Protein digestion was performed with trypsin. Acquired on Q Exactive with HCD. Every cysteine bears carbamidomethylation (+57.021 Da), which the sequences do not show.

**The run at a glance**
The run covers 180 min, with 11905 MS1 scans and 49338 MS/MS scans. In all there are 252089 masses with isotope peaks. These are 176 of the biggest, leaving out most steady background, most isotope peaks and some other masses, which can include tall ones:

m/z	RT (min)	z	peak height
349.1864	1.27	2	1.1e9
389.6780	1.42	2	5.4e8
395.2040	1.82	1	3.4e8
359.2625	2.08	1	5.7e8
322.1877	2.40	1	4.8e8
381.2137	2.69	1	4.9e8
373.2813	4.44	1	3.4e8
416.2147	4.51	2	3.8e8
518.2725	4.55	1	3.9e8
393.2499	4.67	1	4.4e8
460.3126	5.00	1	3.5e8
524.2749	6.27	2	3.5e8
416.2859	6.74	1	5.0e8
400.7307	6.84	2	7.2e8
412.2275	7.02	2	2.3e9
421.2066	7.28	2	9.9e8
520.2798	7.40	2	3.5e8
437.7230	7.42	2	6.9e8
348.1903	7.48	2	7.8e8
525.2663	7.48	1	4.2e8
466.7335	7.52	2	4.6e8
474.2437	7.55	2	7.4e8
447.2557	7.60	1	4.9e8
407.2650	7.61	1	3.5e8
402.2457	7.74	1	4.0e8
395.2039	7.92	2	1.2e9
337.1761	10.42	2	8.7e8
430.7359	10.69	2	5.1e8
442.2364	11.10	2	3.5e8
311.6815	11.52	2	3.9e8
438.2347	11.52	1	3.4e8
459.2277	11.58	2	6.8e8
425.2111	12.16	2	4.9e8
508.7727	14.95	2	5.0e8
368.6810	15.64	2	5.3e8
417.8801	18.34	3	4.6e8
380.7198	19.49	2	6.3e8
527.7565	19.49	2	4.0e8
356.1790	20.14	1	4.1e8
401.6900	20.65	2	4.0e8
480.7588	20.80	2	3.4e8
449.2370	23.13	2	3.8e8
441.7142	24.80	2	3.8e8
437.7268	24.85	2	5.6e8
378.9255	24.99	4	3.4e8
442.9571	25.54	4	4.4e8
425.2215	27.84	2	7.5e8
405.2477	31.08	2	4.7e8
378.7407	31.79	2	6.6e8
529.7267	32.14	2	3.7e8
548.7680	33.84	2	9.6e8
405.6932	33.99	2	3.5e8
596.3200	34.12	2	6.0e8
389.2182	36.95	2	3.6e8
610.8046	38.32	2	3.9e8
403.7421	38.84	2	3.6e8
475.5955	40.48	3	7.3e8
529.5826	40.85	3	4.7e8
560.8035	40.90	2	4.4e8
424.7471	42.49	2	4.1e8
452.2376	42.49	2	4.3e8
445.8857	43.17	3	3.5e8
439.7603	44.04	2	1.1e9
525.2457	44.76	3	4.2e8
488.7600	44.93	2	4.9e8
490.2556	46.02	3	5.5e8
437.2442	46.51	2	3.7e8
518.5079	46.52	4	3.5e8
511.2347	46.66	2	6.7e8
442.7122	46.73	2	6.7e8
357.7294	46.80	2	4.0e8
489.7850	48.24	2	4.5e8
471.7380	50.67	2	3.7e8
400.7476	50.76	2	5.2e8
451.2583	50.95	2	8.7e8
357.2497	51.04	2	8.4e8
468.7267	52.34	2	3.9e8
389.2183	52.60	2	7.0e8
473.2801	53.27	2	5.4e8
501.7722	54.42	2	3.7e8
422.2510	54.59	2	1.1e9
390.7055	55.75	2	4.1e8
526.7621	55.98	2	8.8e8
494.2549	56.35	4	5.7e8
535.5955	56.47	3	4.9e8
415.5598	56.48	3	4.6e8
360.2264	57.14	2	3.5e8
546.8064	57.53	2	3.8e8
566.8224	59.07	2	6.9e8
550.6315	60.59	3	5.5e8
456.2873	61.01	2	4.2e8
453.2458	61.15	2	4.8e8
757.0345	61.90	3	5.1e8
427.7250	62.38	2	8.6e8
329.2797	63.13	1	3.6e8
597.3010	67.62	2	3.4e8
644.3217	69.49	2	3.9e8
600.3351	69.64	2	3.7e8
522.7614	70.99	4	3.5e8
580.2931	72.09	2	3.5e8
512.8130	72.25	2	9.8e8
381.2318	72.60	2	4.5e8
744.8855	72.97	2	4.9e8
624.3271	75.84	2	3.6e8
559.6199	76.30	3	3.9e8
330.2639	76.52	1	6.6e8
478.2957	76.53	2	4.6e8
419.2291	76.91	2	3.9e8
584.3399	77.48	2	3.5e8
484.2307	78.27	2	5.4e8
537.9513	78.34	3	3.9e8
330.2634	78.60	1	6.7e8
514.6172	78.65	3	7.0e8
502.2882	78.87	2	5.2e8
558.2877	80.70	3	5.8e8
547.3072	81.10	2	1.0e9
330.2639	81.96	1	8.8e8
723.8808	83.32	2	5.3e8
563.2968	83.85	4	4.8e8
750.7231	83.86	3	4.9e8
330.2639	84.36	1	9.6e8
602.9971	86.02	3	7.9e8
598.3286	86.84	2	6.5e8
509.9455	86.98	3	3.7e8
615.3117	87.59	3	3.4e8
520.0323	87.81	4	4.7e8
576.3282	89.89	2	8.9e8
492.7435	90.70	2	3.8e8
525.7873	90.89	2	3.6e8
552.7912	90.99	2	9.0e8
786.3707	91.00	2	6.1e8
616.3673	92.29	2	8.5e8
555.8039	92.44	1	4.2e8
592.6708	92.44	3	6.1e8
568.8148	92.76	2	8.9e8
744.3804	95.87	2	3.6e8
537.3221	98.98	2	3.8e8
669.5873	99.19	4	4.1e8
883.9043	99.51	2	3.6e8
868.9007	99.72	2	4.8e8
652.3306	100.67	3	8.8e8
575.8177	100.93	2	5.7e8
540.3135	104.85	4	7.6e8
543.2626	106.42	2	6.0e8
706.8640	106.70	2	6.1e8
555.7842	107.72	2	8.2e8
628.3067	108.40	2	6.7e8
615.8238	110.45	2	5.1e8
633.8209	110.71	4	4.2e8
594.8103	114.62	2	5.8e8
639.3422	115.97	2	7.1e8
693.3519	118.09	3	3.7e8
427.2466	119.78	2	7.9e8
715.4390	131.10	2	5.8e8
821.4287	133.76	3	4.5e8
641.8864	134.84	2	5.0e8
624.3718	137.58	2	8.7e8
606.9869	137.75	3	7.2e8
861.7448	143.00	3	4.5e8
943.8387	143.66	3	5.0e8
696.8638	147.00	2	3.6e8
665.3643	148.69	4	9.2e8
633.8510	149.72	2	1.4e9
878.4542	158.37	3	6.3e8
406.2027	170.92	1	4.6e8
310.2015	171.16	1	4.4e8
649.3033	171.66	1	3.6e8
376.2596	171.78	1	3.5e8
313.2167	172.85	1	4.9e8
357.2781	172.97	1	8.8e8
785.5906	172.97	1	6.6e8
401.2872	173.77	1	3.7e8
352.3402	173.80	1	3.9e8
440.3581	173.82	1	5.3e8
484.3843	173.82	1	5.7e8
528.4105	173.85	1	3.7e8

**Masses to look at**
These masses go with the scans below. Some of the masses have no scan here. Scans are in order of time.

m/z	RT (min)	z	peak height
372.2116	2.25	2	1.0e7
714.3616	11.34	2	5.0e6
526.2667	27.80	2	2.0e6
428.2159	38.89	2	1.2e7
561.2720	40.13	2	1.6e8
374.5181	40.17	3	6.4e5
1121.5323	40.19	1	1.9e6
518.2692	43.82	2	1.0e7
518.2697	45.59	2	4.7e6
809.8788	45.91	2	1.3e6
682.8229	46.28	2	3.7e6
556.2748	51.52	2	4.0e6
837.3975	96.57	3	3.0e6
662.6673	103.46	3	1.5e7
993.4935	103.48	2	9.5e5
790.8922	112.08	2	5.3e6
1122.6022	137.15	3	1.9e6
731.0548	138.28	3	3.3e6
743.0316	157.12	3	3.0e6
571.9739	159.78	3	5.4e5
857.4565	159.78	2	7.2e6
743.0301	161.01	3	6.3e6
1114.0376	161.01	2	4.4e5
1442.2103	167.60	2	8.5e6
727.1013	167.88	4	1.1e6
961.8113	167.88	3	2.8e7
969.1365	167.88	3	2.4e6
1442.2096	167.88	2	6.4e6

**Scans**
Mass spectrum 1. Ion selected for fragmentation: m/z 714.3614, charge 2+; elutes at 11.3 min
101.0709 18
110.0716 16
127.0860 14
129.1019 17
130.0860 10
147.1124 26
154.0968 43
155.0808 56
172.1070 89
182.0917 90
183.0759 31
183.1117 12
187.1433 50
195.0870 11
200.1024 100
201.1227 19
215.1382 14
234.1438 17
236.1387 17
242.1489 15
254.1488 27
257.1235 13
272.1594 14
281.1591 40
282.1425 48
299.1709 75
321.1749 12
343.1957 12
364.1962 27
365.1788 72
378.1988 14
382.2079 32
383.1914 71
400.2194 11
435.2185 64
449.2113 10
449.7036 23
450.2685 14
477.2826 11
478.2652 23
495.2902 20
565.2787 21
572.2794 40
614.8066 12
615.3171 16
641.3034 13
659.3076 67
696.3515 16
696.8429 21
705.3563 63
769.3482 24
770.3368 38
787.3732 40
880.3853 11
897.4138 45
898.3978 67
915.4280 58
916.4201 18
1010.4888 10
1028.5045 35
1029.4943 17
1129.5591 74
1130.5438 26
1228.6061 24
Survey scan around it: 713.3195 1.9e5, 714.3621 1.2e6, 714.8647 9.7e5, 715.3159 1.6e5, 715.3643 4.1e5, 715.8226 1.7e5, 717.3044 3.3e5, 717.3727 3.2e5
Call: QAVTIQQSHGGSSK
Est. probability: 0.99
Not ruled out: none
Explained peaks: {"a1": 101.0709, "Imm-H": 110.0716, "y1-H2O": 129.1019, "y1-NH3": 130.0860, "y1": 147.1124, "a2": 172.1070, "b2-H2O": 182.0917, "b2-NH3": 183.0759, "VT-H2O internal": 183.1117, "TI-CO internal": 187.1433, "HG internal": 195.0870, "b2": 200.1024, "VT internal": 201.1227, "TI internal": 215.1382, "y2": 234.1438, "IQ internal": 242.1489, "AVT-H2O internal": 254.1488, "QQ internal": 257.1235, "AVT internal": 272.1594, "b3-H2O": 281.1591, "b3-NH3": 282.1425, "b3": 299.1709, "y3": 321.1749, "TIQ internal": 343.1957, "y4": 378.1988, "b4-H2O": 382.2079, "b4-NH3": 383.1914, "b4": 400.2194, "y5": 435.2185, "y9-H2O^2+": 449.2113, "y9-NH3^2+": 449.7036, "b5-H2O": 495.2902, "y11^2+": 565.2787, "y6": 572.2794, "y12^2+": 614.8066, "b13^2+": 641.3034, "y7": 659.3076, "parent-H2O^2+": 705.3563, "y8-H2O": 769.3482, "y8-NH3": 770.3368, "y8": 787.3732, "y9-H2O": 897.4138, "y9-NH3": 898.3978, "y9": 915.4280, "y10-H2O": 1010.4888, "y10": 1028.5045, "y11": 1129.5591, "y12": 1228.6061}

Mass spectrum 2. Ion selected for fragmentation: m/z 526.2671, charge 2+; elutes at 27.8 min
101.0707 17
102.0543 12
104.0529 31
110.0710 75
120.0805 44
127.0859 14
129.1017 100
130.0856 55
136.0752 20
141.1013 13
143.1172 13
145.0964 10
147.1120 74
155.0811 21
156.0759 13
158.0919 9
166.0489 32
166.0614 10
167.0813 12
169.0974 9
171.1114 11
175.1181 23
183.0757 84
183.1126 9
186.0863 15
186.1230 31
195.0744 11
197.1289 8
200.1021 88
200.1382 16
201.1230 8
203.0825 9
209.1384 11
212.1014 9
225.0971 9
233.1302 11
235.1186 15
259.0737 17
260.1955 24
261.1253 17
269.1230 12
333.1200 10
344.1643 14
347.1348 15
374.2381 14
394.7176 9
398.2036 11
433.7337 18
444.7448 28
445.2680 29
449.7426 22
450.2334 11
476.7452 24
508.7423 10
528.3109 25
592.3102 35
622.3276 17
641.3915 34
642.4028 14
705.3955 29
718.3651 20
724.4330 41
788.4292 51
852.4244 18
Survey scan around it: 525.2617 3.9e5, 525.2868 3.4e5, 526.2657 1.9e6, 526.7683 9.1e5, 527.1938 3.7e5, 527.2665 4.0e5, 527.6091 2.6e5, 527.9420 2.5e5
Call: AQM(ox)LM(ox)ANLK
Est. probability: 0.99
Not ruled out: none
Explained peaks: {"Imm-Q": 101.0707, "Imm-M": 104.0529, "y1-H2O": 129.1017, "y1-NH3": 130.0856, "y1": 147.1120, "b2-NH3": 183.0757, "b2": 200.1021, "y2": 260.1955, "M(ox)AN internal": 333.1200, "b3": 347.1348, "y3": 374.2381, "y5-CH4SO": 528.3109, "y5": 592.3102, "y6-CH4SO": 641.3915, "y6": 705.3955, "y7-CH4SO": 788.4292, "y7": 852.4244}

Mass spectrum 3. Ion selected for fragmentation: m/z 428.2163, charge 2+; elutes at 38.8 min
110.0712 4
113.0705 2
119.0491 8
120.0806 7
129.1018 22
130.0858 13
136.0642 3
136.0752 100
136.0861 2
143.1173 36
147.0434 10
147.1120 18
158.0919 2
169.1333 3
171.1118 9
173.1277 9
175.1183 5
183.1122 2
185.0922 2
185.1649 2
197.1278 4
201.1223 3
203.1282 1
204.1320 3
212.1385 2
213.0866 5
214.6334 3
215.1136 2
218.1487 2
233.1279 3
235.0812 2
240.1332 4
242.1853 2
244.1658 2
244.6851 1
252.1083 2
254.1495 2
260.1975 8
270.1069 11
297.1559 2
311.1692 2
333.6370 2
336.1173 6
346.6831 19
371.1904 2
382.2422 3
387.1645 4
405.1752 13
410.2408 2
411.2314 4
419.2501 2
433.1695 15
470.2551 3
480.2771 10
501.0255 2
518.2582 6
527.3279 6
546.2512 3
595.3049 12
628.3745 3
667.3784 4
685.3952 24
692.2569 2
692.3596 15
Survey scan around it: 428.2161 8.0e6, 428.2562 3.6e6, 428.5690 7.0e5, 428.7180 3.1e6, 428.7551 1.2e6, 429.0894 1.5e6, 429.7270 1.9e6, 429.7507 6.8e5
Call: YPDGYIK
Est. probability: 0.95
Not ruled out: none
Explained peaks: {"y1-H2O": 129.1018, "y1-NH3": 130.0858, "Imm-Y": 136.0752, "y1": 147.1120, "PD-CO internal": 185.0922, "PD internal": 213.0866, "a2": 233.1279, "y2-H2O": 242.1853, "y2": 260.1975, "PDG internal": 270.1069, "DGY internal": 336.1173, "y6^2+": 346.6831, "a4": 405.1752, "b4": 433.1695, "y4": 480.2771, "PDGYI internal": 546.2512, "y5": 595.3049, "y6": 692.3596}

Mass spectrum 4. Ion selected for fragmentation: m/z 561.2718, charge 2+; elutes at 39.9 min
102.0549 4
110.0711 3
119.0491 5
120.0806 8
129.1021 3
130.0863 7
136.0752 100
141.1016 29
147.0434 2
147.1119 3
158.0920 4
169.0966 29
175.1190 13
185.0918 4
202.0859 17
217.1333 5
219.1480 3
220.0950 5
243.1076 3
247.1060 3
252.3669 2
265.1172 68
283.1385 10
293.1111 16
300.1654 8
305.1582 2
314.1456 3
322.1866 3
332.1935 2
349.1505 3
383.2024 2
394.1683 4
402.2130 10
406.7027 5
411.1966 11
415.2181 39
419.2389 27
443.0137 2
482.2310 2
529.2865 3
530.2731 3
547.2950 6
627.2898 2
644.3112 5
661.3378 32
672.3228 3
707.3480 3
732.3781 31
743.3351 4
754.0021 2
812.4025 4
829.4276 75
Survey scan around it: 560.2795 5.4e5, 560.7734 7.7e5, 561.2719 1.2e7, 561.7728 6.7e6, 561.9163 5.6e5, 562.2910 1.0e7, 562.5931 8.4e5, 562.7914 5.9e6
Call: YEPANQPFR
Est. probability: 0.99
Not ruled out: none
Explained peaks: {"Imm-E": 102.0549, "Imm-F": 120.0806, "Imm-Y": 136.0752, "PA-CO internal": 141.1016, "y1-NH3": 158.0920, "PA internal": 169.0966, "y1": 175.1190, "NQ internal": 243.1076, "a2": 265.1172, "PAN internal": 283.1385, "b2": 293.1111, "y2-NH3": 305.1582, "ANQ internal": 314.1456, "y2": 322.1866, "y3-NH3": 402.2130, "y7-NH3^2+": 406.7027, "PANQ internal": 411.1966, "y7^2+": 415.2181, "y3": 419.2389, "y4-H2O": 529.2865, "y4-NH3": 530.2731, "y4": 547.2950, "y5-NH3": 644.3112, "y5": 661.3378, "y6": 732.3781, "y7-NH3": 812.4025, "y7": 829.4276}

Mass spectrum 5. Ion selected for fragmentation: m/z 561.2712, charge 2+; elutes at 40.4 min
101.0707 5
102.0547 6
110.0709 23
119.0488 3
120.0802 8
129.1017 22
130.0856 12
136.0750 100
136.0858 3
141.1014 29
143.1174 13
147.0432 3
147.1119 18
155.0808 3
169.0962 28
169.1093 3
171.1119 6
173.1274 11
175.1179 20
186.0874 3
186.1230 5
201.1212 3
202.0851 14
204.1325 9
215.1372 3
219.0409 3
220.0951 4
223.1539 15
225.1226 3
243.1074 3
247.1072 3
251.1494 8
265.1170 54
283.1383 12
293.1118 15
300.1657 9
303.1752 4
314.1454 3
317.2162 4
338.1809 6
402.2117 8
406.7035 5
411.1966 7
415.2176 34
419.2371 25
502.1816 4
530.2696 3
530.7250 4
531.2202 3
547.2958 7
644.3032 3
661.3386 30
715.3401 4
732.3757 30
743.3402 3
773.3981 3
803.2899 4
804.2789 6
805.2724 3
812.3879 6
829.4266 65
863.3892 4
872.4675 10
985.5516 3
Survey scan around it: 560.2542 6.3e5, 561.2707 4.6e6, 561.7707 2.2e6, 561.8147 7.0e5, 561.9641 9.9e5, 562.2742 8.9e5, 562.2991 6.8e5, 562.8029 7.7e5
Same precursor as scan 4. Recurring here: scan 4's b2, y1, y3, y4, y5, y6, y7 and y7^2+.
Call: YEPANQPFR
Est. probability: 0.99
Not ruled out: none
Explained peaks: {"Imm-Q": 101.0707, "Imm-E": 102.0547, "Imm-F": 120.0802, "Imm-Y": 136.0750, "PA-CO internal": 141.1014, "PA internal": 169.0962, "y1": 175.1179, "AN internal": 186.0874, "NQ internal": 243.1074, "a2": 265.1170, "PAN internal": 283.1383, "b2": 293.1118, "ANQ internal": 314.1454, "y3-NH3": 402.2117, "y7-NH3^2+": 406.7035, "PANQ internal": 411.1966, "y7^2+": 415.2176, "y3": 419.2371, "y4-NH3": 530.2696, "y4": 547.2958, "y5": 661.3386, "y6": 732.3757, "y7": 829.4266}

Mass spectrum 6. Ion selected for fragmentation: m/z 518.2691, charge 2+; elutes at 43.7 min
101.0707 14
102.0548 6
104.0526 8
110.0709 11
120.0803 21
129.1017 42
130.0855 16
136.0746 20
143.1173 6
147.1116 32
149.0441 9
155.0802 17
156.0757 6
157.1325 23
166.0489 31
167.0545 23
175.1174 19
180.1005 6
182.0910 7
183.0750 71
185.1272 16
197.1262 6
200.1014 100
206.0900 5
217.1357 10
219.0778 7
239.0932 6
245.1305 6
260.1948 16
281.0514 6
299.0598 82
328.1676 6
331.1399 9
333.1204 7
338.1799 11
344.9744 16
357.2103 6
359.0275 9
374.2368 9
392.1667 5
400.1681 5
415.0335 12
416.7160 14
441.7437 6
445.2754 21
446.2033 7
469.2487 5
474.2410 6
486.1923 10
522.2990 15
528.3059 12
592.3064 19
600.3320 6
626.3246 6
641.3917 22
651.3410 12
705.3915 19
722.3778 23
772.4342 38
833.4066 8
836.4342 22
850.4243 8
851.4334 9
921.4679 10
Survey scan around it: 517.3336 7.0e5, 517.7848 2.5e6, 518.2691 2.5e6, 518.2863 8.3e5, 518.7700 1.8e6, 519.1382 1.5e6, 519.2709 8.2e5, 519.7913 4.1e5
Compared with scan 2, this peptide measures about 16.00 Da lighter. Recurring here: scan 2's b2, y1, y2, y3, y5 and y6. Shifted by that mass: that scan's b3 to 331.1399, y7 to 836.4342.
Call: AQMLM(ox)ANLK
Est. probability: 0.99
Not ruled out: none
Explained peaks: {"Imm-Q": 101.0707, "Imm-M": 104.0526, "y1-H2O": 129.1017, "y1-NH3": 130.0855, "y1": 147.1116, "b2-H2O": 182.0910, "b2-NH3": 183.0750, "b2": 200.1014, "y2": 260.1948, "b3": 331.1399, "M(ox)AN internal": 333.1204, "y3-NH3": 357.2103, "y3": 374.2368, "MLM(ox) internal": 392.1667, "y4": 445.2754, "LM(ox)AN internal": 446.2033, "y5-CH4SO": 528.3059, "y5": 592.3064, "y6-CH4SO": 641.3917, "y6": 705.3915, "y7-CH4SO": 772.4342, "y7": 836.4342}
Probable co-eluting peptide: IAQAEALYR (2+, m/z 517.78): y1 175.1174, b2 185.1272, y2 338.1799, y4 522.2990, y5 651.3410, y6 722.3778, y8 921.4679

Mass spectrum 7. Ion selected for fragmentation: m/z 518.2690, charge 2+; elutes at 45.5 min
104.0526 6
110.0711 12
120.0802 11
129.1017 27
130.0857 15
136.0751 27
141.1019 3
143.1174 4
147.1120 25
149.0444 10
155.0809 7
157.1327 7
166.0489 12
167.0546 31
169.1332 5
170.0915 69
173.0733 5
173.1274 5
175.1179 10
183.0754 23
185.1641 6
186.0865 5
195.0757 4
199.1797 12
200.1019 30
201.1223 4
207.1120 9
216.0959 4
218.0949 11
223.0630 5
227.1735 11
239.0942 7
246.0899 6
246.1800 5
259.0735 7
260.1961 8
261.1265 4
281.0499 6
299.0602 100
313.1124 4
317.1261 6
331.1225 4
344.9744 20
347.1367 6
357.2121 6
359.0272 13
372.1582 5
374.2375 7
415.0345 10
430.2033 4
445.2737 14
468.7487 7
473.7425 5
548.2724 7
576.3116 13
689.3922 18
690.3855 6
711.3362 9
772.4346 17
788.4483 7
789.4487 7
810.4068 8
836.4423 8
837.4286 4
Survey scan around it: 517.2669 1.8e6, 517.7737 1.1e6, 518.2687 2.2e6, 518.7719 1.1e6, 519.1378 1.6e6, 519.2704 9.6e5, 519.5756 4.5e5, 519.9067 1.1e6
Same precursor as scan 6, but 2 min later. A modification may sit on another residue here, which would move the fragments between the two sites. The peaks in common include scan 6's b2, y1, y2, y3, y4 and y7.
Call: AQM(ox)LMANLK
Est. probability: 0.99
Not ruled out: none
Explained peaks: {"Imm-M": 104.0526, "y1-H2O": 129.1017, "y1-NH3": 130.0857, "y1": 147.1120, "b2-NH3": 183.0754, "b2": 200.1019, "y2": 260.1961, "MAN internal": 317.1261, "b3": 347.1367, "y3-NH3": 357.2121, "y3": 374.2375, "y4": 445.2737, "y5": 576.3116, "y6": 689.3922, "y7-CH4SO": 772.4346, "y7": 836.4423}

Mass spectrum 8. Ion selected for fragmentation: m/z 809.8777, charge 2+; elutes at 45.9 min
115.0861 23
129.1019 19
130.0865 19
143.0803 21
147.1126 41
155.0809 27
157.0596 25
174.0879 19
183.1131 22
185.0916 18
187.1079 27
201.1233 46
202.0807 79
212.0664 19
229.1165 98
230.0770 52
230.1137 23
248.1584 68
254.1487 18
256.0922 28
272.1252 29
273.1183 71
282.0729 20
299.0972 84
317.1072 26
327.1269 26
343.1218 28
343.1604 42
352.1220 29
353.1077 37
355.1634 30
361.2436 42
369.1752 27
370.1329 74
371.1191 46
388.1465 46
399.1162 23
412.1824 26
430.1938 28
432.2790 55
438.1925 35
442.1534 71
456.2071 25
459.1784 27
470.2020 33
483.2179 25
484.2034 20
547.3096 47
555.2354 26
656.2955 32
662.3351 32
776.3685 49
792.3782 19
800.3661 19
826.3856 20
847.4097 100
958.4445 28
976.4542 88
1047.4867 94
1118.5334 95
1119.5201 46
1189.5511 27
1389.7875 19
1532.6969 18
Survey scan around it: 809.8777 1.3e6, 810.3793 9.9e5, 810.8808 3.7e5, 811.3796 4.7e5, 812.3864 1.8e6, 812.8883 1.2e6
Call: IDNSAAAEANDDALTK
Est. probability: 0.99
Not ruled out: none
Explained peaks: {"AA-CO internal": 115.0861, "y1-H2O": 129.1019, "y1-NH3": 130.0865, "AA internal": 143.0803, "y1": 147.1126, "NS-CO internal": 174.0879, "a2": 201.1233, "NS internal": 202.0807, "b2": 229.1165, "DN internal": 230.0770, "SAA internal": 230.1137, "y2": 248.1584, "AAE internal": 272.1252, "NSA internal": 273.1183, "DNS-H2O internal": 299.0972, "DNS internal": 317.1072, "b3": 343.1604, "y3": 361.2436, "DNSA internal": 388.1465, "b4-H2O": 412.1824, "b4": 430.1938, "y4": 432.2790, "b5-H2O": 483.2179, "b5-NH3": 484.2034, "y5": 547.3096, "b6-NH3": 555.2354, "y6": 662.3351, "y7": 776.3685, "y8": 847.4097, "y9-H2O": 958.4445, "y9": 976.4542, "y10": 1047.4867, "y11": 1118.5334, "y12": 1189.5511}

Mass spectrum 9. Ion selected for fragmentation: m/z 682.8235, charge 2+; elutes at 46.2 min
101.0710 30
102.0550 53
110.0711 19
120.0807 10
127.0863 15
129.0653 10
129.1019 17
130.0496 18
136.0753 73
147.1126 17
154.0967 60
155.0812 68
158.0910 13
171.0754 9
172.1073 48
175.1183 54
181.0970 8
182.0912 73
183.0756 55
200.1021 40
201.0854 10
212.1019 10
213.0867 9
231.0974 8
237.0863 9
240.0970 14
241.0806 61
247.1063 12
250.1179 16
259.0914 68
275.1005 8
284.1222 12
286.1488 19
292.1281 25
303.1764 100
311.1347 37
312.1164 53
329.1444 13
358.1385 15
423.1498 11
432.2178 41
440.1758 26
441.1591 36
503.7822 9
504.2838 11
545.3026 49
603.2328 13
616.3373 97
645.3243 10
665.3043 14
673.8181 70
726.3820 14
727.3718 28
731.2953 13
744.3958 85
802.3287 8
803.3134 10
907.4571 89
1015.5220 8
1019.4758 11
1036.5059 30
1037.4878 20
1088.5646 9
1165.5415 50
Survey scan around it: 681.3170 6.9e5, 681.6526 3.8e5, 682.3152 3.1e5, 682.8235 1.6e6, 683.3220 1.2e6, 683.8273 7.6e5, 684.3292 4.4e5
Call: QAEEYQALEQR
Est. probability: 0.99
Not ruled out: none
Explained peaks: {"a1": 101.0710, "Imm-E": 102.0550, "Imm-Y": 136.0753, "y1-NH3": 158.0910, "a2": 172.1073, "y1": 175.1183, "b2-H2O": 182.0912, "b2-NH3": 183.0756, "b2": 200.1021, "AE internal": 201.0854, "EE-CO internal": 231.0974, "EE-H2O internal": 241.0806, "EE internal": 259.0914, "y2-NH3": 286.1488, "YQ internal": 292.1281, "y2": 303.1764, "b3-H2O": 311.1347, "b3-NH3": 312.1164, "b3": 329.1444, "y3": 432.2178, "b4-H2O": 440.1758, "b4-NH3": 441.1591, "y4": 545.3026, "b5-H2O": 603.2328, "y5": 616.3373, "parent-H2O^2+": 673.8181, "y6-H2O": 726.3820, "y6-NH3": 727.3718, "b6-H2O": 731.2953, "y6": 744.3958, "b7-H2O": 802.3287, "b7-NH3": 803.3134, "y7": 907.4571, "y8-NH3": 1019.4758, "y8": 1036.5059, "y9": 1165.5415}

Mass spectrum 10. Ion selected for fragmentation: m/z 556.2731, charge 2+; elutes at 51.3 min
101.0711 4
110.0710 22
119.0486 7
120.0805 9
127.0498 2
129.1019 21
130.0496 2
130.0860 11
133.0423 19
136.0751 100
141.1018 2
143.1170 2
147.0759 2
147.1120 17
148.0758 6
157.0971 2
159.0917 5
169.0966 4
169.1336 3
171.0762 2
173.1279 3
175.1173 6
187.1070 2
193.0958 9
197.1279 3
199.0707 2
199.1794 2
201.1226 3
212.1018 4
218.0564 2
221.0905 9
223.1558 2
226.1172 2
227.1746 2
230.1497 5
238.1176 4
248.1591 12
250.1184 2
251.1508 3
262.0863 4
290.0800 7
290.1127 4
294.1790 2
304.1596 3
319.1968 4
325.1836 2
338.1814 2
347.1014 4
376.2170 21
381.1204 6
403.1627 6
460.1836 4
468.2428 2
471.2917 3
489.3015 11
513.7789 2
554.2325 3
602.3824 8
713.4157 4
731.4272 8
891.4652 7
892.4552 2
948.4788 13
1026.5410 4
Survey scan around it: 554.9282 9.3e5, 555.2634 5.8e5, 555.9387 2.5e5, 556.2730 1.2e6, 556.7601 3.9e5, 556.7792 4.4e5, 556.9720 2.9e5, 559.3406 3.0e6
Call: YGCELIGATK
Est. probability: 0.99
Not ruled out: none
Explained peaks: {"y1-H2O": 129.1019, "y1-NH3": 130.0860, "Imm-C(cam)": 133.0423, "Imm-Y": 136.0751, "y1": 147.1120, "a2": 193.0958, "LI-CO internal": 199.1794, "GC internal": 218.0564, "b2": 221.0905, "LI internal": 227.1746, "y2-H2O": 230.1497, "y2": 248.1591, "CE-CO internal": 262.0863, "CE internal": 290.0800, "y3": 319.1968, "GCE internal": 347.1014, "y4": 376.2170, "b3": 381.1204, "CEL internal": 403.1627, "GCEL internal": 460.1836, "y5-H2O": 471.2917, "y5": 489.3015, "y6": 602.3824, "y7-H2O": 713.4157, "y7": 731.4272, "y8": 891.4652, "y9": 948.4788}

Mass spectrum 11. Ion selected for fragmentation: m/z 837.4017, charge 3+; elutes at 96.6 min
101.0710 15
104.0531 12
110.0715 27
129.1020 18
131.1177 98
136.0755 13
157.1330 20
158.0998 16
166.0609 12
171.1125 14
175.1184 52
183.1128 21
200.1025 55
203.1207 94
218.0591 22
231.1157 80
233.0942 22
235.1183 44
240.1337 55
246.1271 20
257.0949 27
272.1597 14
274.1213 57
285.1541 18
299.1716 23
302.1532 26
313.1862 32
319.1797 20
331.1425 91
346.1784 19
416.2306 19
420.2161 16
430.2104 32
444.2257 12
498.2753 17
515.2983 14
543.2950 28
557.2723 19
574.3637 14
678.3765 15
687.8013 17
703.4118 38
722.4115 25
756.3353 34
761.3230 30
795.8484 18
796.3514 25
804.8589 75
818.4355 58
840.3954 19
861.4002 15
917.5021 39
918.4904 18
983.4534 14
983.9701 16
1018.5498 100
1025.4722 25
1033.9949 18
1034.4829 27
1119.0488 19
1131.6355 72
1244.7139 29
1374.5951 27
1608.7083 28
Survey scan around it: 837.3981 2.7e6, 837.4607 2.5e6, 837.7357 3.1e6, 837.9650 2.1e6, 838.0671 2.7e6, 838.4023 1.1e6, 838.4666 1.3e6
Call: LCGLTMLLPHGYEGQGPEHSSAR
Est. probability: 0.99
Not ruled out: none
Explained peaks: {"Imm-Q": 101.0710, "Imm-M": 104.0531, "Imm-H": 110.0715, "Imm-Y": 136.0755, "y1": 175.1184, "a2": 246.1271, "GLT internal": 272.1597, "b2": 274.1213, "b3": 331.1425, "LTM internal": 346.1784, "a4": 416.2306, "y4": 420.2161, "b4": 444.2257, "y5": 557.2723, "y13^2+": 687.8013, "y14^2+": 756.3353, "y15-H2O^2+": 795.8484, "y15-NH3^2+": 796.3514, "y15^2+": 804.8589, "y8": 840.3954, "y16^2+": 861.4002, "y18^2+": 983.4534, "y10": 1025.4722, "y19^2+": 1033.9949, "y21^2+": 1119.0488, "y13": 1374.5951, "y15": 1608.7083}
Probable co-eluting peptide: MVAQLLTVDETLGKR (2+, m/z 837.46): b2 231.1157, b3 302.1532, b4 430.2104, b5 543.2950, y5 574.3637, y6 703.4118, y7 818.4355, y8 917.5021, y9 1018.5498, y10 1131.6355, y11 1244.7139

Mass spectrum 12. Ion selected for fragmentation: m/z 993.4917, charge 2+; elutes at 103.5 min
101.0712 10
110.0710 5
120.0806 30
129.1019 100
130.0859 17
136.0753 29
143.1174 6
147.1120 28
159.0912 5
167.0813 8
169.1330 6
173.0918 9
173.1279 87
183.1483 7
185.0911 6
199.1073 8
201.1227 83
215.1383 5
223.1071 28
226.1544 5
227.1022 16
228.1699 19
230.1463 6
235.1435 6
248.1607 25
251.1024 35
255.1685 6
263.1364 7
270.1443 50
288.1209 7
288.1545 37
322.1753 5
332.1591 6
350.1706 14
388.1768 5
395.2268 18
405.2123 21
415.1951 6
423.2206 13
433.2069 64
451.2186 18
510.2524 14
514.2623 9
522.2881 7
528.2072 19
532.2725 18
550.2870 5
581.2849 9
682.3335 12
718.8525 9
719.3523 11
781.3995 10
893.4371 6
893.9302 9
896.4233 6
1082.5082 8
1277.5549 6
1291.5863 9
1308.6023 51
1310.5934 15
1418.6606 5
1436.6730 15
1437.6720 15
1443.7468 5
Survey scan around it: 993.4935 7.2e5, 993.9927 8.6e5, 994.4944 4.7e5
Call: TVSYVKPEWDVTADFTK
Est. probability: 0.99
Not ruled out: none
Explained peaks: {"Imm-F": 120.0806, "y1-H2O": 129.1019, "y1-NH3": 130.0859, "Imm-Y": 136.0753, "y1": 147.1120, "Imm-W": 159.0912, "TA internal": 173.0918, "a2": 173.1279, "PE-CO internal": 199.1073, "b2": 201.1227, "SY-CO internal": 223.1071, "KP internal": 226.1544, "PE internal": 227.1022, "VK internal": 228.1699, "y2-H2O": 230.1463, "YV-CO internal": 235.1435, "y2": 248.1607, "SY internal": 251.1024, "YV internal": 263.1364, "b3-H2O": 270.1443, "b3": 288.1545, "VSY-H2O internal": 332.1591, "VSY internal": 350.1706, "y3": 395.2268, "a4": 423.2206, "b4-H2O": 433.2069, "b4": 451.2186, "y4": 510.2524, "a5": 522.2881, "PEWD internal": 528.2072, "b5-H2O": 532.2725, "b5": 550.2870, "y5": 581.2849, "y6": 682.3335, "y12^2+": 718.8525, "y12^2+ isotope": 719.3523, "y7": 781.3995, "y15^2+": 893.4371, "y8": 896.4233, "y9": 1082.5082, "y11-NH3": 1291.5863, "y11": 1308.6023, "y12-H2O": 1418.6606, "y12": 1436.6730, "y12 isotope": 1437.6720}

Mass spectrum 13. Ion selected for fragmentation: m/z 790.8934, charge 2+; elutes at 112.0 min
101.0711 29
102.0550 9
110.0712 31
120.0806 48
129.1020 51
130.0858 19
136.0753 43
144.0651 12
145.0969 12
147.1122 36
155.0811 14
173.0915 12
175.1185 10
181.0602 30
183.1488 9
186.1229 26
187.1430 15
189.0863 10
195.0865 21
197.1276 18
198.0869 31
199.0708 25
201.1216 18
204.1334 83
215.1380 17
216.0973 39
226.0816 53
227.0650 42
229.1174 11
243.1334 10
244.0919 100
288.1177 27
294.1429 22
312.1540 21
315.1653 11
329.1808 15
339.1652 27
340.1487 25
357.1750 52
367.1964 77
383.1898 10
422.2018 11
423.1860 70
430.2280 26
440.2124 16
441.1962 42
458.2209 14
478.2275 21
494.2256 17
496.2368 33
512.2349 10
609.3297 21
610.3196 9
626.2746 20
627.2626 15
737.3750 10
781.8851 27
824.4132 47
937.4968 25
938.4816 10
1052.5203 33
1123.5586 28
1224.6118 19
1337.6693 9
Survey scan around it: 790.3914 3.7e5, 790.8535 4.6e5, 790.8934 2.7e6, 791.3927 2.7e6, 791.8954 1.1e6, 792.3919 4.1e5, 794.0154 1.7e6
Call: QDLTADLSQLEYGK
Est. probability: 0.99
Not ruled out: none
Explained peaks: {"a1": 101.0711, "Imm-E": 102.0550, "y1-H2O": 129.1020, "y1-NH3": 130.0858, "Imm-Y": 136.0753, "TA-CO internal": 145.0969, "y1": 147.1122, "TA-H2O internal": 155.0811, "TA internal": 173.0915, "y2-H2O": 186.1229, "LT-CO internal": 187.1430, "LT-H2O internal": 197.1276, "LS internal": 201.1216, "y2": 204.1334, "LT internal": 215.1380, "a2": 216.0973, "b2-H2O": 226.0816, "b2-NH3": 227.0650, "DL internal": 229.1174, "LE internal": 243.1334, "b2": 244.0919, "TAD internal": 288.1177, "a3": 329.1808, "b3-H2O": 339.1652, "b3-NH3": 340.1487, "b3": 357.1750, "y3": 367.1964, "a4": 430.2280, "b4-H2O": 440.2124, "b4-NH3": 441.1962, "b4": 458.2209, "y4-H2O": 478.2275, "y4": 496.2368, "b5-NH3": 512.2349, "y5": 609.3297, "b6-H2O": 626.2746, "b6-NH3": 627.2626, "y6": 737.3750, "parent-H2O^2+": 781.8851, "y7": 824.4132, "y8": 937.4968, "y9": 1052.5203, "y10": 1123.5586, "y11": 1224.6118}

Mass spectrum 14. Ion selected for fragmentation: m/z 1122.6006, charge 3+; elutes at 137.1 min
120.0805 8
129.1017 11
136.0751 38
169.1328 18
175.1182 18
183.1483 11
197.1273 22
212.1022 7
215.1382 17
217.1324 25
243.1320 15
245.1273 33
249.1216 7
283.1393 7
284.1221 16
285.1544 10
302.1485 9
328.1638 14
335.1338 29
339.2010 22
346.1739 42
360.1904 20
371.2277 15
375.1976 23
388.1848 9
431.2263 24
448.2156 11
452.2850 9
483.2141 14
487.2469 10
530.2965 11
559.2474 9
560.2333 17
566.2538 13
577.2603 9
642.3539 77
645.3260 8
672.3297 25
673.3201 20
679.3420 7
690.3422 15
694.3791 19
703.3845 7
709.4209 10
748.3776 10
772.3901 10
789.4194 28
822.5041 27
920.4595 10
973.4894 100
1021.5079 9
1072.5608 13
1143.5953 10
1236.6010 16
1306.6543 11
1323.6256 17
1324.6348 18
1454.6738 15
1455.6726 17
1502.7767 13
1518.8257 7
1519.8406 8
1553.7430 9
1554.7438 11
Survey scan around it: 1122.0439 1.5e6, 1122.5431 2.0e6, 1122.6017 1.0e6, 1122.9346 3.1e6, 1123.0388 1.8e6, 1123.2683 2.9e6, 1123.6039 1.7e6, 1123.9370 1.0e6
Call: KLEPIQLPADAQTLPFTPVYAVPQSGENTLK
Est. probability: 0.90
Not ruled out: none
Explained peaks: {"Imm-F": 120.0805, "y1-H2O": 129.1017, "Imm-Y": 136.0751, "PAD internal": 284.1221, "PFT-H2O internal": 328.1638, "PIQ internal": 339.2010, "PFT internal": 346.1739, "PVY internal": 360.1904, "b3": 371.2277, "PVYA internal": 431.2263, "PIQL internal": 452.2850, "PADAQ internal": 483.2141, "y9^2+": 487.2469, "PVYAV internal": 530.2965, "b13-H2O^2+": 694.3791, "b13^2+": 703.3845, "b6": 709.4209, "y7": 748.3776, "b7": 822.5041, "y9": 973.4894, "y10": 1072.5608, "y11": 1143.5953, "y12": 1306.6543, "y14": 1502.7767}

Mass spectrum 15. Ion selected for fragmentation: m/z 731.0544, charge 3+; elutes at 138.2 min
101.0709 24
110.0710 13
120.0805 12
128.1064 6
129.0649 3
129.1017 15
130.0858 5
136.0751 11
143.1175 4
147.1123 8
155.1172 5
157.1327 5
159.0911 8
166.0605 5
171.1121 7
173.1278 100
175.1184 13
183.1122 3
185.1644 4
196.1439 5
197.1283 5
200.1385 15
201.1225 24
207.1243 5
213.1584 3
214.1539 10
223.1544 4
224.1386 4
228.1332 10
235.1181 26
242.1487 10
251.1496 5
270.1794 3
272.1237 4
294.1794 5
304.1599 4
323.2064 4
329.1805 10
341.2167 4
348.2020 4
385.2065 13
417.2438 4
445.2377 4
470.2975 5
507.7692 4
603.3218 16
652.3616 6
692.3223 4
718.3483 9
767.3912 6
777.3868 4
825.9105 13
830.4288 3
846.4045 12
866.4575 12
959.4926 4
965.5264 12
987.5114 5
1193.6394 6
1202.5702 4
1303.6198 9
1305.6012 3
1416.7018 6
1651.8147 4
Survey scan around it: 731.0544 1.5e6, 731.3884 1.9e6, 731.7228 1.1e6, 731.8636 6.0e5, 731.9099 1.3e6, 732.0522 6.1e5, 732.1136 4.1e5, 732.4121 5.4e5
Call: TVQIVPHLTNEIQDWIER
Est. probability: 0.99
Not ruled out: none
Explained peaks: {"Imm-Q": 101.0709, "Imm-H": 110.0710, "Imm-W": 159.0911, "a2": 173.1278, "y1": 175.1184, "b2-H2O": 183.1122, "IV-CO internal": 185.1644, "VP internal": 197.1283, "VQ-CO internal": 200.1385, "b2": 201.1225, "PH-CO internal": 207.1243, "IV internal": 213.1584, "QI-CO internal": 214.1539, "HL-CO internal": 223.1544, "VQ internal": 228.1332, "PH internal": 235.1181, "QI internal": 242.1487, "HL internal": 251.1496, "y2": 304.1599, "b3": 329.1805, "VQI internal": 341.2167, "PHL internal": 348.2020, "y3": 417.2438, "y4": 603.3218, "y5": 718.3483, "y12^2+": 777.3868, "y13^2+": 825.9105, "y6": 846.4045, "y7": 959.4926, "y16-NH3^2+": 987.5114, "y9": 1202.5702, "y10": 1303.6198, "y11": 1416.7018}

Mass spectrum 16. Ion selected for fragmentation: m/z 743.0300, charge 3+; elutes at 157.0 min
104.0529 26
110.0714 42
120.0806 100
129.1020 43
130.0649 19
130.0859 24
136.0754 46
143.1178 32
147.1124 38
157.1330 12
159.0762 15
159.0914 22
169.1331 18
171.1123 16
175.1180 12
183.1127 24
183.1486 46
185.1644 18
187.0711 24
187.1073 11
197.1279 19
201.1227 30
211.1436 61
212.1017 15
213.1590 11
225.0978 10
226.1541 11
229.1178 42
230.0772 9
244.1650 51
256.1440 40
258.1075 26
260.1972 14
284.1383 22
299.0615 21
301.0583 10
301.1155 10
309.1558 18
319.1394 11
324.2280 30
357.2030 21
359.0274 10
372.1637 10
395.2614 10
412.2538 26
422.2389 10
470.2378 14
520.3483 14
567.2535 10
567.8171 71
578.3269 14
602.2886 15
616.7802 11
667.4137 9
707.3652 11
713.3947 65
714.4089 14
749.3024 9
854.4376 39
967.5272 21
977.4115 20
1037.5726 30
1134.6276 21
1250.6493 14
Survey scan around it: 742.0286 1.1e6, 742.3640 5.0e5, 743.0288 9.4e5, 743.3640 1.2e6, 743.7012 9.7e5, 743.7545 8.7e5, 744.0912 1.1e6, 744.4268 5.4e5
Call: IDMVSHFM(ox)PWIFENGFLK
Est. probability: 0.75
Not ruled out: IDM(ox)VSHFMPWIFENGFLK 0.15
The site of the modification is ambiguous.
Explained peaks (top candidate): {"Imm-M": 104.0529, "Imm-H": 110.0714, "Imm-F": 120.0806, "y1-H2O": 129.1020, "y1-NH3": 130.0859, "y1": 147.1124, "Imm-W": 159.0914, "a2": 201.1227, "b2": 229.1178, "y2": 260.1972, "ENG internal": 301.1155, "NGF internal": 319.1394, "SHF internal": 372.1637, "y5": 578.3269, "y6": 707.3652, "y7": 854.4376, "y8": 967.5272, "b8": 977.4115, "y10": 1250.6493}

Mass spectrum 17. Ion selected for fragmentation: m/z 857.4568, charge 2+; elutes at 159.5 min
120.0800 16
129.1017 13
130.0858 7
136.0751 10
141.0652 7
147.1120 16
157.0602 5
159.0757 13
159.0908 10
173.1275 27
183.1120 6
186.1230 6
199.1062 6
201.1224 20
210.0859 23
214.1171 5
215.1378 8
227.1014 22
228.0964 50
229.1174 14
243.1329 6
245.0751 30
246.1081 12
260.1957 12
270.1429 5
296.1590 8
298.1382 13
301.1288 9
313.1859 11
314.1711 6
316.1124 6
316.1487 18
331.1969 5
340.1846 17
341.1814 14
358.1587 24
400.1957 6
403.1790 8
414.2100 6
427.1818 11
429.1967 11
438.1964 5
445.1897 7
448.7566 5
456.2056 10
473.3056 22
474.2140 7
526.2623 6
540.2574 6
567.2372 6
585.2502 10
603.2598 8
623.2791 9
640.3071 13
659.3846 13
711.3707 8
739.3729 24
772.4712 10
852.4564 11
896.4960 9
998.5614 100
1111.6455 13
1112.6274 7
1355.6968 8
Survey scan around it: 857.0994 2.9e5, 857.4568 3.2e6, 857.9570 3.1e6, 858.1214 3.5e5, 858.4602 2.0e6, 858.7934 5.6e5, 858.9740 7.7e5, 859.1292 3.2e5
Call: ASSLDELPELWNVLK
Est. probability: 0.99
Not ruled out: none
Explained peaks: {"y1-H2O": 129.1017, "y1-NH3": 130.0858, "b2-H2O": 141.0652, "y1": 147.1120, "b2": 159.0757, "Imm-W": 159.0908, "SL-CO internal": 173.1275, "SL-H2O internal": 183.1120, "NV-CO internal": 186.1230, "PE-CO internal": 199.1062, "SL internal": 201.1224, "NV internal": 214.1171, "EL-CO internal": 215.1378, "PE internal": 227.1014, "b3-H2O": 228.0964, "LD internal": 229.1174, "EL internal": 243.1329, "DE internal": 245.0751, "b3": 246.1081, "y2": 260.1957, "SLD-H2O internal": 298.1382, "WN internal": 301.1288, "SLD internal": 316.1487, "ELP internal": 340.1846, "b4-H2O": 341.1814, "LDE internal": 358.1587, "WNV internal": 400.1957, "SSLD internal": 403.1790, "LWN internal": 414.2100, "SLDE internal": 445.1897, "b5-H2O": 456.2056, "y4": 473.3056, "b5": 474.2140, "PELW internal": 526.2623, "b6-H2O": 585.2502, "b6": 603.2598, "PELWN internal": 640.3071, "y5": 659.3846, "PELWNV internal": 739.3729, "y6": 772.4712, "y8": 998.5614, "y9": 1111.6455}

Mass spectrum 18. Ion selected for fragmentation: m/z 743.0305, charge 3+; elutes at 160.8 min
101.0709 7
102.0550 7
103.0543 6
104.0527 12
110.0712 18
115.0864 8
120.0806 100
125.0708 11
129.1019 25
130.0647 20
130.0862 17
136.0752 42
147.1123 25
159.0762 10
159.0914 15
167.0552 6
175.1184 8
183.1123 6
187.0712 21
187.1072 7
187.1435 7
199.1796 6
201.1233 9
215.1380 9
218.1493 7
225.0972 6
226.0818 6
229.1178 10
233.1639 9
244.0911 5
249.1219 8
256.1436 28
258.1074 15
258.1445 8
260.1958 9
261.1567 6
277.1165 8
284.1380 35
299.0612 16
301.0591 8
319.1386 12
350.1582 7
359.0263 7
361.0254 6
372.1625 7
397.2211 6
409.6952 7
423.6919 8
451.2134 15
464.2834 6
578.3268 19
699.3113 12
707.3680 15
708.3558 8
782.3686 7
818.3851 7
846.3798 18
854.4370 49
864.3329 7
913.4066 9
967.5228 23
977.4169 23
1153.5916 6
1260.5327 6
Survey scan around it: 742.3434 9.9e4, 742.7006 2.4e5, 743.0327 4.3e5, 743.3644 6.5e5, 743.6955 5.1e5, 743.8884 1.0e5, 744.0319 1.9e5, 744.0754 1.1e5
Call: IDM(ox)VSHFMPWIFENGFLK
Est. probability: 0.99
Not ruled out: none
Explained peaks: {"Imm-E": 102.0550, "Imm-M": 104.0527, "Imm-H": 110.0712, "Imm-F": 120.0806, "y1-H2O": 129.1019, "y1-NH3": 130.0862, "y1": 147.1123, "Imm-W": 159.0914, "VS internal": 187.1072, "a2": 201.1233, "SH internal": 225.0972, "EN-H2O internal": 226.0818, "b2": 229.1178, "IF-CO internal": 233.1639, "EN internal": 244.0911, "FE-CO internal": 249.1219, "PW-CO internal": 256.1436, "y2": 260.1958, "IF internal": 261.1567, "FE internal": 277.1165, "PW internal": 284.1380, "NGF internal": 319.1386, "b6^2+": 350.1582, "SHF internal": 372.1625, "PWI internal": 397.2211, "b7^2+": 423.6919, "y4": 464.2834, "y5": 578.3268, "b6": 699.3113, "y6": 707.3680, "a7": 818.3851, "b7": 846.3798, "y7": 854.4370, "y8": 967.5228, "b8": 977.4169, "y9": 1153.5916}

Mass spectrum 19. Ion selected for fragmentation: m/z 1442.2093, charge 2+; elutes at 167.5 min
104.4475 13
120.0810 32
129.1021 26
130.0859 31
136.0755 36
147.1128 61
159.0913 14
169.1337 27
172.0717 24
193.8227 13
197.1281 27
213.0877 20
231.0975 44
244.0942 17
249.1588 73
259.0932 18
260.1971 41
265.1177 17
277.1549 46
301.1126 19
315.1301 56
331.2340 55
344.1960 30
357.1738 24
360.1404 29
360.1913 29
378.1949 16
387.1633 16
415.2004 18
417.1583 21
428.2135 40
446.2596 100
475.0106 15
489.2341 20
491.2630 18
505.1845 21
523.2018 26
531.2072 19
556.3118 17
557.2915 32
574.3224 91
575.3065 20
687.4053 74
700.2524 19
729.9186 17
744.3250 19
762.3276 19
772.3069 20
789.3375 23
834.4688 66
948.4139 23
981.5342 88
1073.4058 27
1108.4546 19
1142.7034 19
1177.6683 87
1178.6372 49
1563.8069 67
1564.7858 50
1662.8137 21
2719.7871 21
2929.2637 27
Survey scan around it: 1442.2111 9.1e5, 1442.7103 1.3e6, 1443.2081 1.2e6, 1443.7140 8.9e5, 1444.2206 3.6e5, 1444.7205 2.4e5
Call: IYTEEGNWDLVGNNTPVFFIQDAIK
Est. probability: 0.99
Not ruled out: none
Explained peaks: {"Imm-F": 120.0810, "y1-H2O": 129.1021, "y1-NH3": 130.0859, "Imm-Y": 136.0755, "y1": 147.1128, "Imm-W": 159.0913, "PV-CO internal": 169.1337, "GN internal": 172.0717, "PV internal": 197.1281, "TE-H2O internal": 213.0877, "TE internal": 231.0975, "QD internal": 244.0942, "a2": 249.1588, "EE internal": 259.0932, "y2": 260.1971, "YT internal": 265.1177, "b2": 277.1549, "EGN internal": 301.1126, "QDA internal": 315.1301, "y3": 331.2340, "PVF internal": 344.1960, "IQD internal": 357.1738, "TEE internal": 360.1404, "b3-H2O": 360.1913, "b3": 378.1949, "GNNT internal": 387.1633, "WDL internal": 415.2004, "TEEG internal": 417.1583, "IQDA internal": 428.2135, "y4": 446.2596, "b4-H2O": 489.2341, "PVFF internal": 491.2630, "YTEE internal": 523.2018, "y5-H2O": 556.3118, "y5-NH3": 557.2915, "y5": 574.3224, "y6": 687.4053, "b7-H2O": 789.3375, "y7": 834.4688, "y8": 981.5342, "b9": 1108.4546, "y10": 1177.6683, "y14": 1563.8069}

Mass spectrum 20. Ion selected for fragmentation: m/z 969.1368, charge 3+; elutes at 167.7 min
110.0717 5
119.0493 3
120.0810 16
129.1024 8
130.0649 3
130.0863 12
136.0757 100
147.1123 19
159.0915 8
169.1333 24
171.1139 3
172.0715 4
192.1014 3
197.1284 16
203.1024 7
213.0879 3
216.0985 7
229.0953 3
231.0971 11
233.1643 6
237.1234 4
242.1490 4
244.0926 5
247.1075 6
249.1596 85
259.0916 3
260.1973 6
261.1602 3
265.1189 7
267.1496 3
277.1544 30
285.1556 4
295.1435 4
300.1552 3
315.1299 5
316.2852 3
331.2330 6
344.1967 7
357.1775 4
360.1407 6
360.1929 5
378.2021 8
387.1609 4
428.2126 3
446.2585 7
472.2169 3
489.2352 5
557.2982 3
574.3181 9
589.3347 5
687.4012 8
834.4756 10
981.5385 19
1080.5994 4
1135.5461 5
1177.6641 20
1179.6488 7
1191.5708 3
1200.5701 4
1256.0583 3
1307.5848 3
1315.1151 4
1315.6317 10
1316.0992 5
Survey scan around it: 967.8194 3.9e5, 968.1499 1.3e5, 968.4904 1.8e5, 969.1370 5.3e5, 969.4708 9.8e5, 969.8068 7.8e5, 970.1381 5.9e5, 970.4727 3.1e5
Relative to scan 19, this peptide measures about 21.98 Da heavier. The peaks in common include that scan's y2, y3, y4, y5, y6, y7, y8 and y10.
Call: IYTEEGNWDLVGNNTPVFFIQDAIK with a sodium ion in place of a proton (+21.982 Da); the site is not settled
Est. probability: 0.90
Not ruled out: none
Explained peaks: {"Imm-F": 120.0810, "y1-H2O": 129.1024, "y1-NH3": 130.0863, "Imm-Y": 136.0757, "y1": 147.1123, "Imm-W": 159.0915, "PV-CO internal": 169.1333, "GN internal": 172.0715, "PV internal": 197.1284, "TE-CO internal": 203.1024, "TE-H2O internal": 213.0879, "NT internal": 216.0985, "TE internal": 231.0971, "FI-CO internal": 233.1643, "YT-CO internal": 237.1234, "IQ internal": 242.1490, "QD internal": 244.0926, "YT-H2O internal": 247.1075, "a2": 249.1596, "EE internal": 259.0916, "y2": 260.1973, "FI internal": 261.1602, "YT internal": 265.1189, "FF-CO internal": 267.1496, "b2": 277.1544, "FF internal": 295.1435, "DAI internal": 300.1552, "QDA internal": 315.1299, "y3": 331.2330, "PVF internal": 344.1967, "IQD internal": 357.1775, "TEE internal": 360.1407, "b3-H2O": 360.1929, "b3": 378.2021, "GNNT internal": 387.1609, "IQDA internal": 428.2126, "y4": 446.2585, "b4-H2O": 489.2352, "y5-NH3": 557.2982, "y5": 574.3181, "y10^2+": 589.3347, "y6": 687.4012, "y7": 834.4756, "y8": 981.5385, "y9": 1080.5994, "y20^2+": 1135.5461, "y10": 1177.6641, "y21-NH3^2+": 1191.5708, "y23^2+": 1315.1151}

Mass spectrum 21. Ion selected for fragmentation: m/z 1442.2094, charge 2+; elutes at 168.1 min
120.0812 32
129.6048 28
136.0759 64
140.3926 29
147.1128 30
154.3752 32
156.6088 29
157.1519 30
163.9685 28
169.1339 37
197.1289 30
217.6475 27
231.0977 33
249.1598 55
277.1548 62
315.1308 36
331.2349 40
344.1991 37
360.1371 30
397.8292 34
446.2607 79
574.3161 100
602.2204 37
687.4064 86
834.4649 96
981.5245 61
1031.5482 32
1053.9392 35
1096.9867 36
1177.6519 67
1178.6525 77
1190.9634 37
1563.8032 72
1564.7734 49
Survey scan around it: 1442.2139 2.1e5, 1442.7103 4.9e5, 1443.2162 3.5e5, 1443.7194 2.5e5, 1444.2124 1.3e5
Same precursor as scan 19. Recurring here: that scan's y3, y4, y5, y6, y7, y8, y10 and y14.
Call: IYTEEGNWDLVGNNTPVFFIQDAIK
Est. probability: 0.90
Not ruled out: none
Explained peaks: {"Imm-F": 120.0812, "Imm-Y": 136.0759, "y1": 147.1128, "PV-CO internal": 169.1339, "PV internal": 197.1289, "TE internal": 231.0977, "a2": 249.1598, "b2": 277.1548, "QDA internal": 315.1308, "y3": 331.2349, "TEE internal": 360.1371, "y4": 446.2607, "y5": 574.3161, "y6": 687.4064, "y7": 834.4649, "y8": 981.5245, "y10": 1177.6519, "y10 isotope": 1178.6525, "y14": 1563.8032}

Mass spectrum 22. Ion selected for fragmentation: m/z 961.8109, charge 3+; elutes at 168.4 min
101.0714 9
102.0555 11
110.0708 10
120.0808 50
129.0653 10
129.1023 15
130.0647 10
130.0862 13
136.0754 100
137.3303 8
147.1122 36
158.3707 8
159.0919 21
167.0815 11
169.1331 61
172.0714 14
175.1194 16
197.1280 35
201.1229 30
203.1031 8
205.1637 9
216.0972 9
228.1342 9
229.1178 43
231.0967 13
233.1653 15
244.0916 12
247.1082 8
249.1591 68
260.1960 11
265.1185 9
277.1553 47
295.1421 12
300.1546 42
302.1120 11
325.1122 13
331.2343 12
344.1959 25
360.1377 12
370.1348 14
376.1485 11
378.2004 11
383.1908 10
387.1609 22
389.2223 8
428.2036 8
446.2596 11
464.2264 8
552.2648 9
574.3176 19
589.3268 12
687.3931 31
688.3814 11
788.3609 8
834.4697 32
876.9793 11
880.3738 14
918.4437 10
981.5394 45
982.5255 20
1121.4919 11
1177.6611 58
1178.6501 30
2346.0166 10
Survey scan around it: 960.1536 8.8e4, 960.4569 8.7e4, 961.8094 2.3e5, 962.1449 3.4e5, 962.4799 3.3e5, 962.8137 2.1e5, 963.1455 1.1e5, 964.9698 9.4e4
The same neutral mass as scan 21, in a different charge state and at about the same time. The peaks in common include that scan's y1, y3, y4, y5, y6, y7, y8 and y10.
Call: IYTEEGNWDLVGNNTPVFFIQDAIK
Est. probability: 0.90
Not ruled out: none
Explained peaks: {"Imm-Q": 101.0714, "Imm-E": 102.0555, "Imm-F": 120.0808, "y1-H2O": 129.1023, "y1-NH3": 130.0862, "Imm-Y": 136.0754, "y1": 147.1122, "Imm-W": 159.0919, "PV-CO internal": 169.1331, "GN internal": 172.0714, "PV internal": 197.1280, "DL-CO internal": 201.1229, "TE-CO internal": 203.1031, "NT internal": 216.0972, "DL internal": 229.1178, "TE internal": 231.0967, "QD internal": 244.0916, "YT-H2O internal": 247.1082, "a2": 249.1591, "y2": 260.1960, "YT internal": 265.1185, "b2": 277.1553, "FF internal": 295.1421, "DAI internal": 300.1546, "WD internal": 302.1120, "y3": 331.2343, "PVF internal": 344.1959, "TEE internal": 360.1377, "b3": 378.2004, "GNNT internal": 387.1609, "y4": 446.2596, "y5": 574.3176, "y10^2+": 589.3268, "y6": 687.3931, "y7": 834.4697, "y8": 981.5394, "y10": 1177.6611}

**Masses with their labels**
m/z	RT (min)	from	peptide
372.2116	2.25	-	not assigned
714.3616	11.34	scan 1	QAVTIQQSHGGSSK
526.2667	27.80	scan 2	AQM(ox)LM(ox)ANLK
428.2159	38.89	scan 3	YPDGYIK
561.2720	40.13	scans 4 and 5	YEPANQPFR
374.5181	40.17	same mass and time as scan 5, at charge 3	YEPANQPFR
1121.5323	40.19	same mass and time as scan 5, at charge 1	YEPANQPFR
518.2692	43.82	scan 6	AQMLM(ox)ANLK
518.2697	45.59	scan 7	AQM(ox)LMANLK
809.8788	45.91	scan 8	IDNSAAAEANDDALTK
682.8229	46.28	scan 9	QAEEYQALEQR
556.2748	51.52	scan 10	YGCELIGATK
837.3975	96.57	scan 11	LCGLTMLLPHGYEGQGPEHSSAR
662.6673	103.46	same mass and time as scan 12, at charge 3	TVSYVKPEWDVTADFTK
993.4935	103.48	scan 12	TVSYVKPEWDVTADFTK
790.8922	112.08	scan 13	QDLTADLSQLEYGK
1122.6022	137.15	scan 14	KLEPIQLPADAQTLPFTPVYAVPQSGENTLK
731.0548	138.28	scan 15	TVQIVPHLTNEIQDWIER
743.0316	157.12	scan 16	IDMVSHFM(ox)PWIFENGFLK (site uncertain)
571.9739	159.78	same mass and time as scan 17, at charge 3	ASSLDELPELWNVLK
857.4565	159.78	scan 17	ASSLDELPELWNVLK
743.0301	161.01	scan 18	IDM(ox)VSHFMPWIFENGFLK
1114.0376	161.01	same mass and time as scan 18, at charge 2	IDM(ox)VSHFMPWIFENGFLK
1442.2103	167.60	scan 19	IYTEEGNWDLVGNNTPVFFIQDAIK
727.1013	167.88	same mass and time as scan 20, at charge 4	IYTEEGNWDLVGNNTPVFFIQDAIK with a sodium ion in place of a proton (+21.982 Da); the site is not settled
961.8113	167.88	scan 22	IYTEEGNWDLVGNNTPVFFIQDAIK
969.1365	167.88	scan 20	IYTEEGNWDLVGNNTPVFFIQDAIK + a sodium ion in place of a proton (+21.982 Da) (site open)
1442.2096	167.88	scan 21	IYTEEGNWDLVGNNTPVFFIQDAIK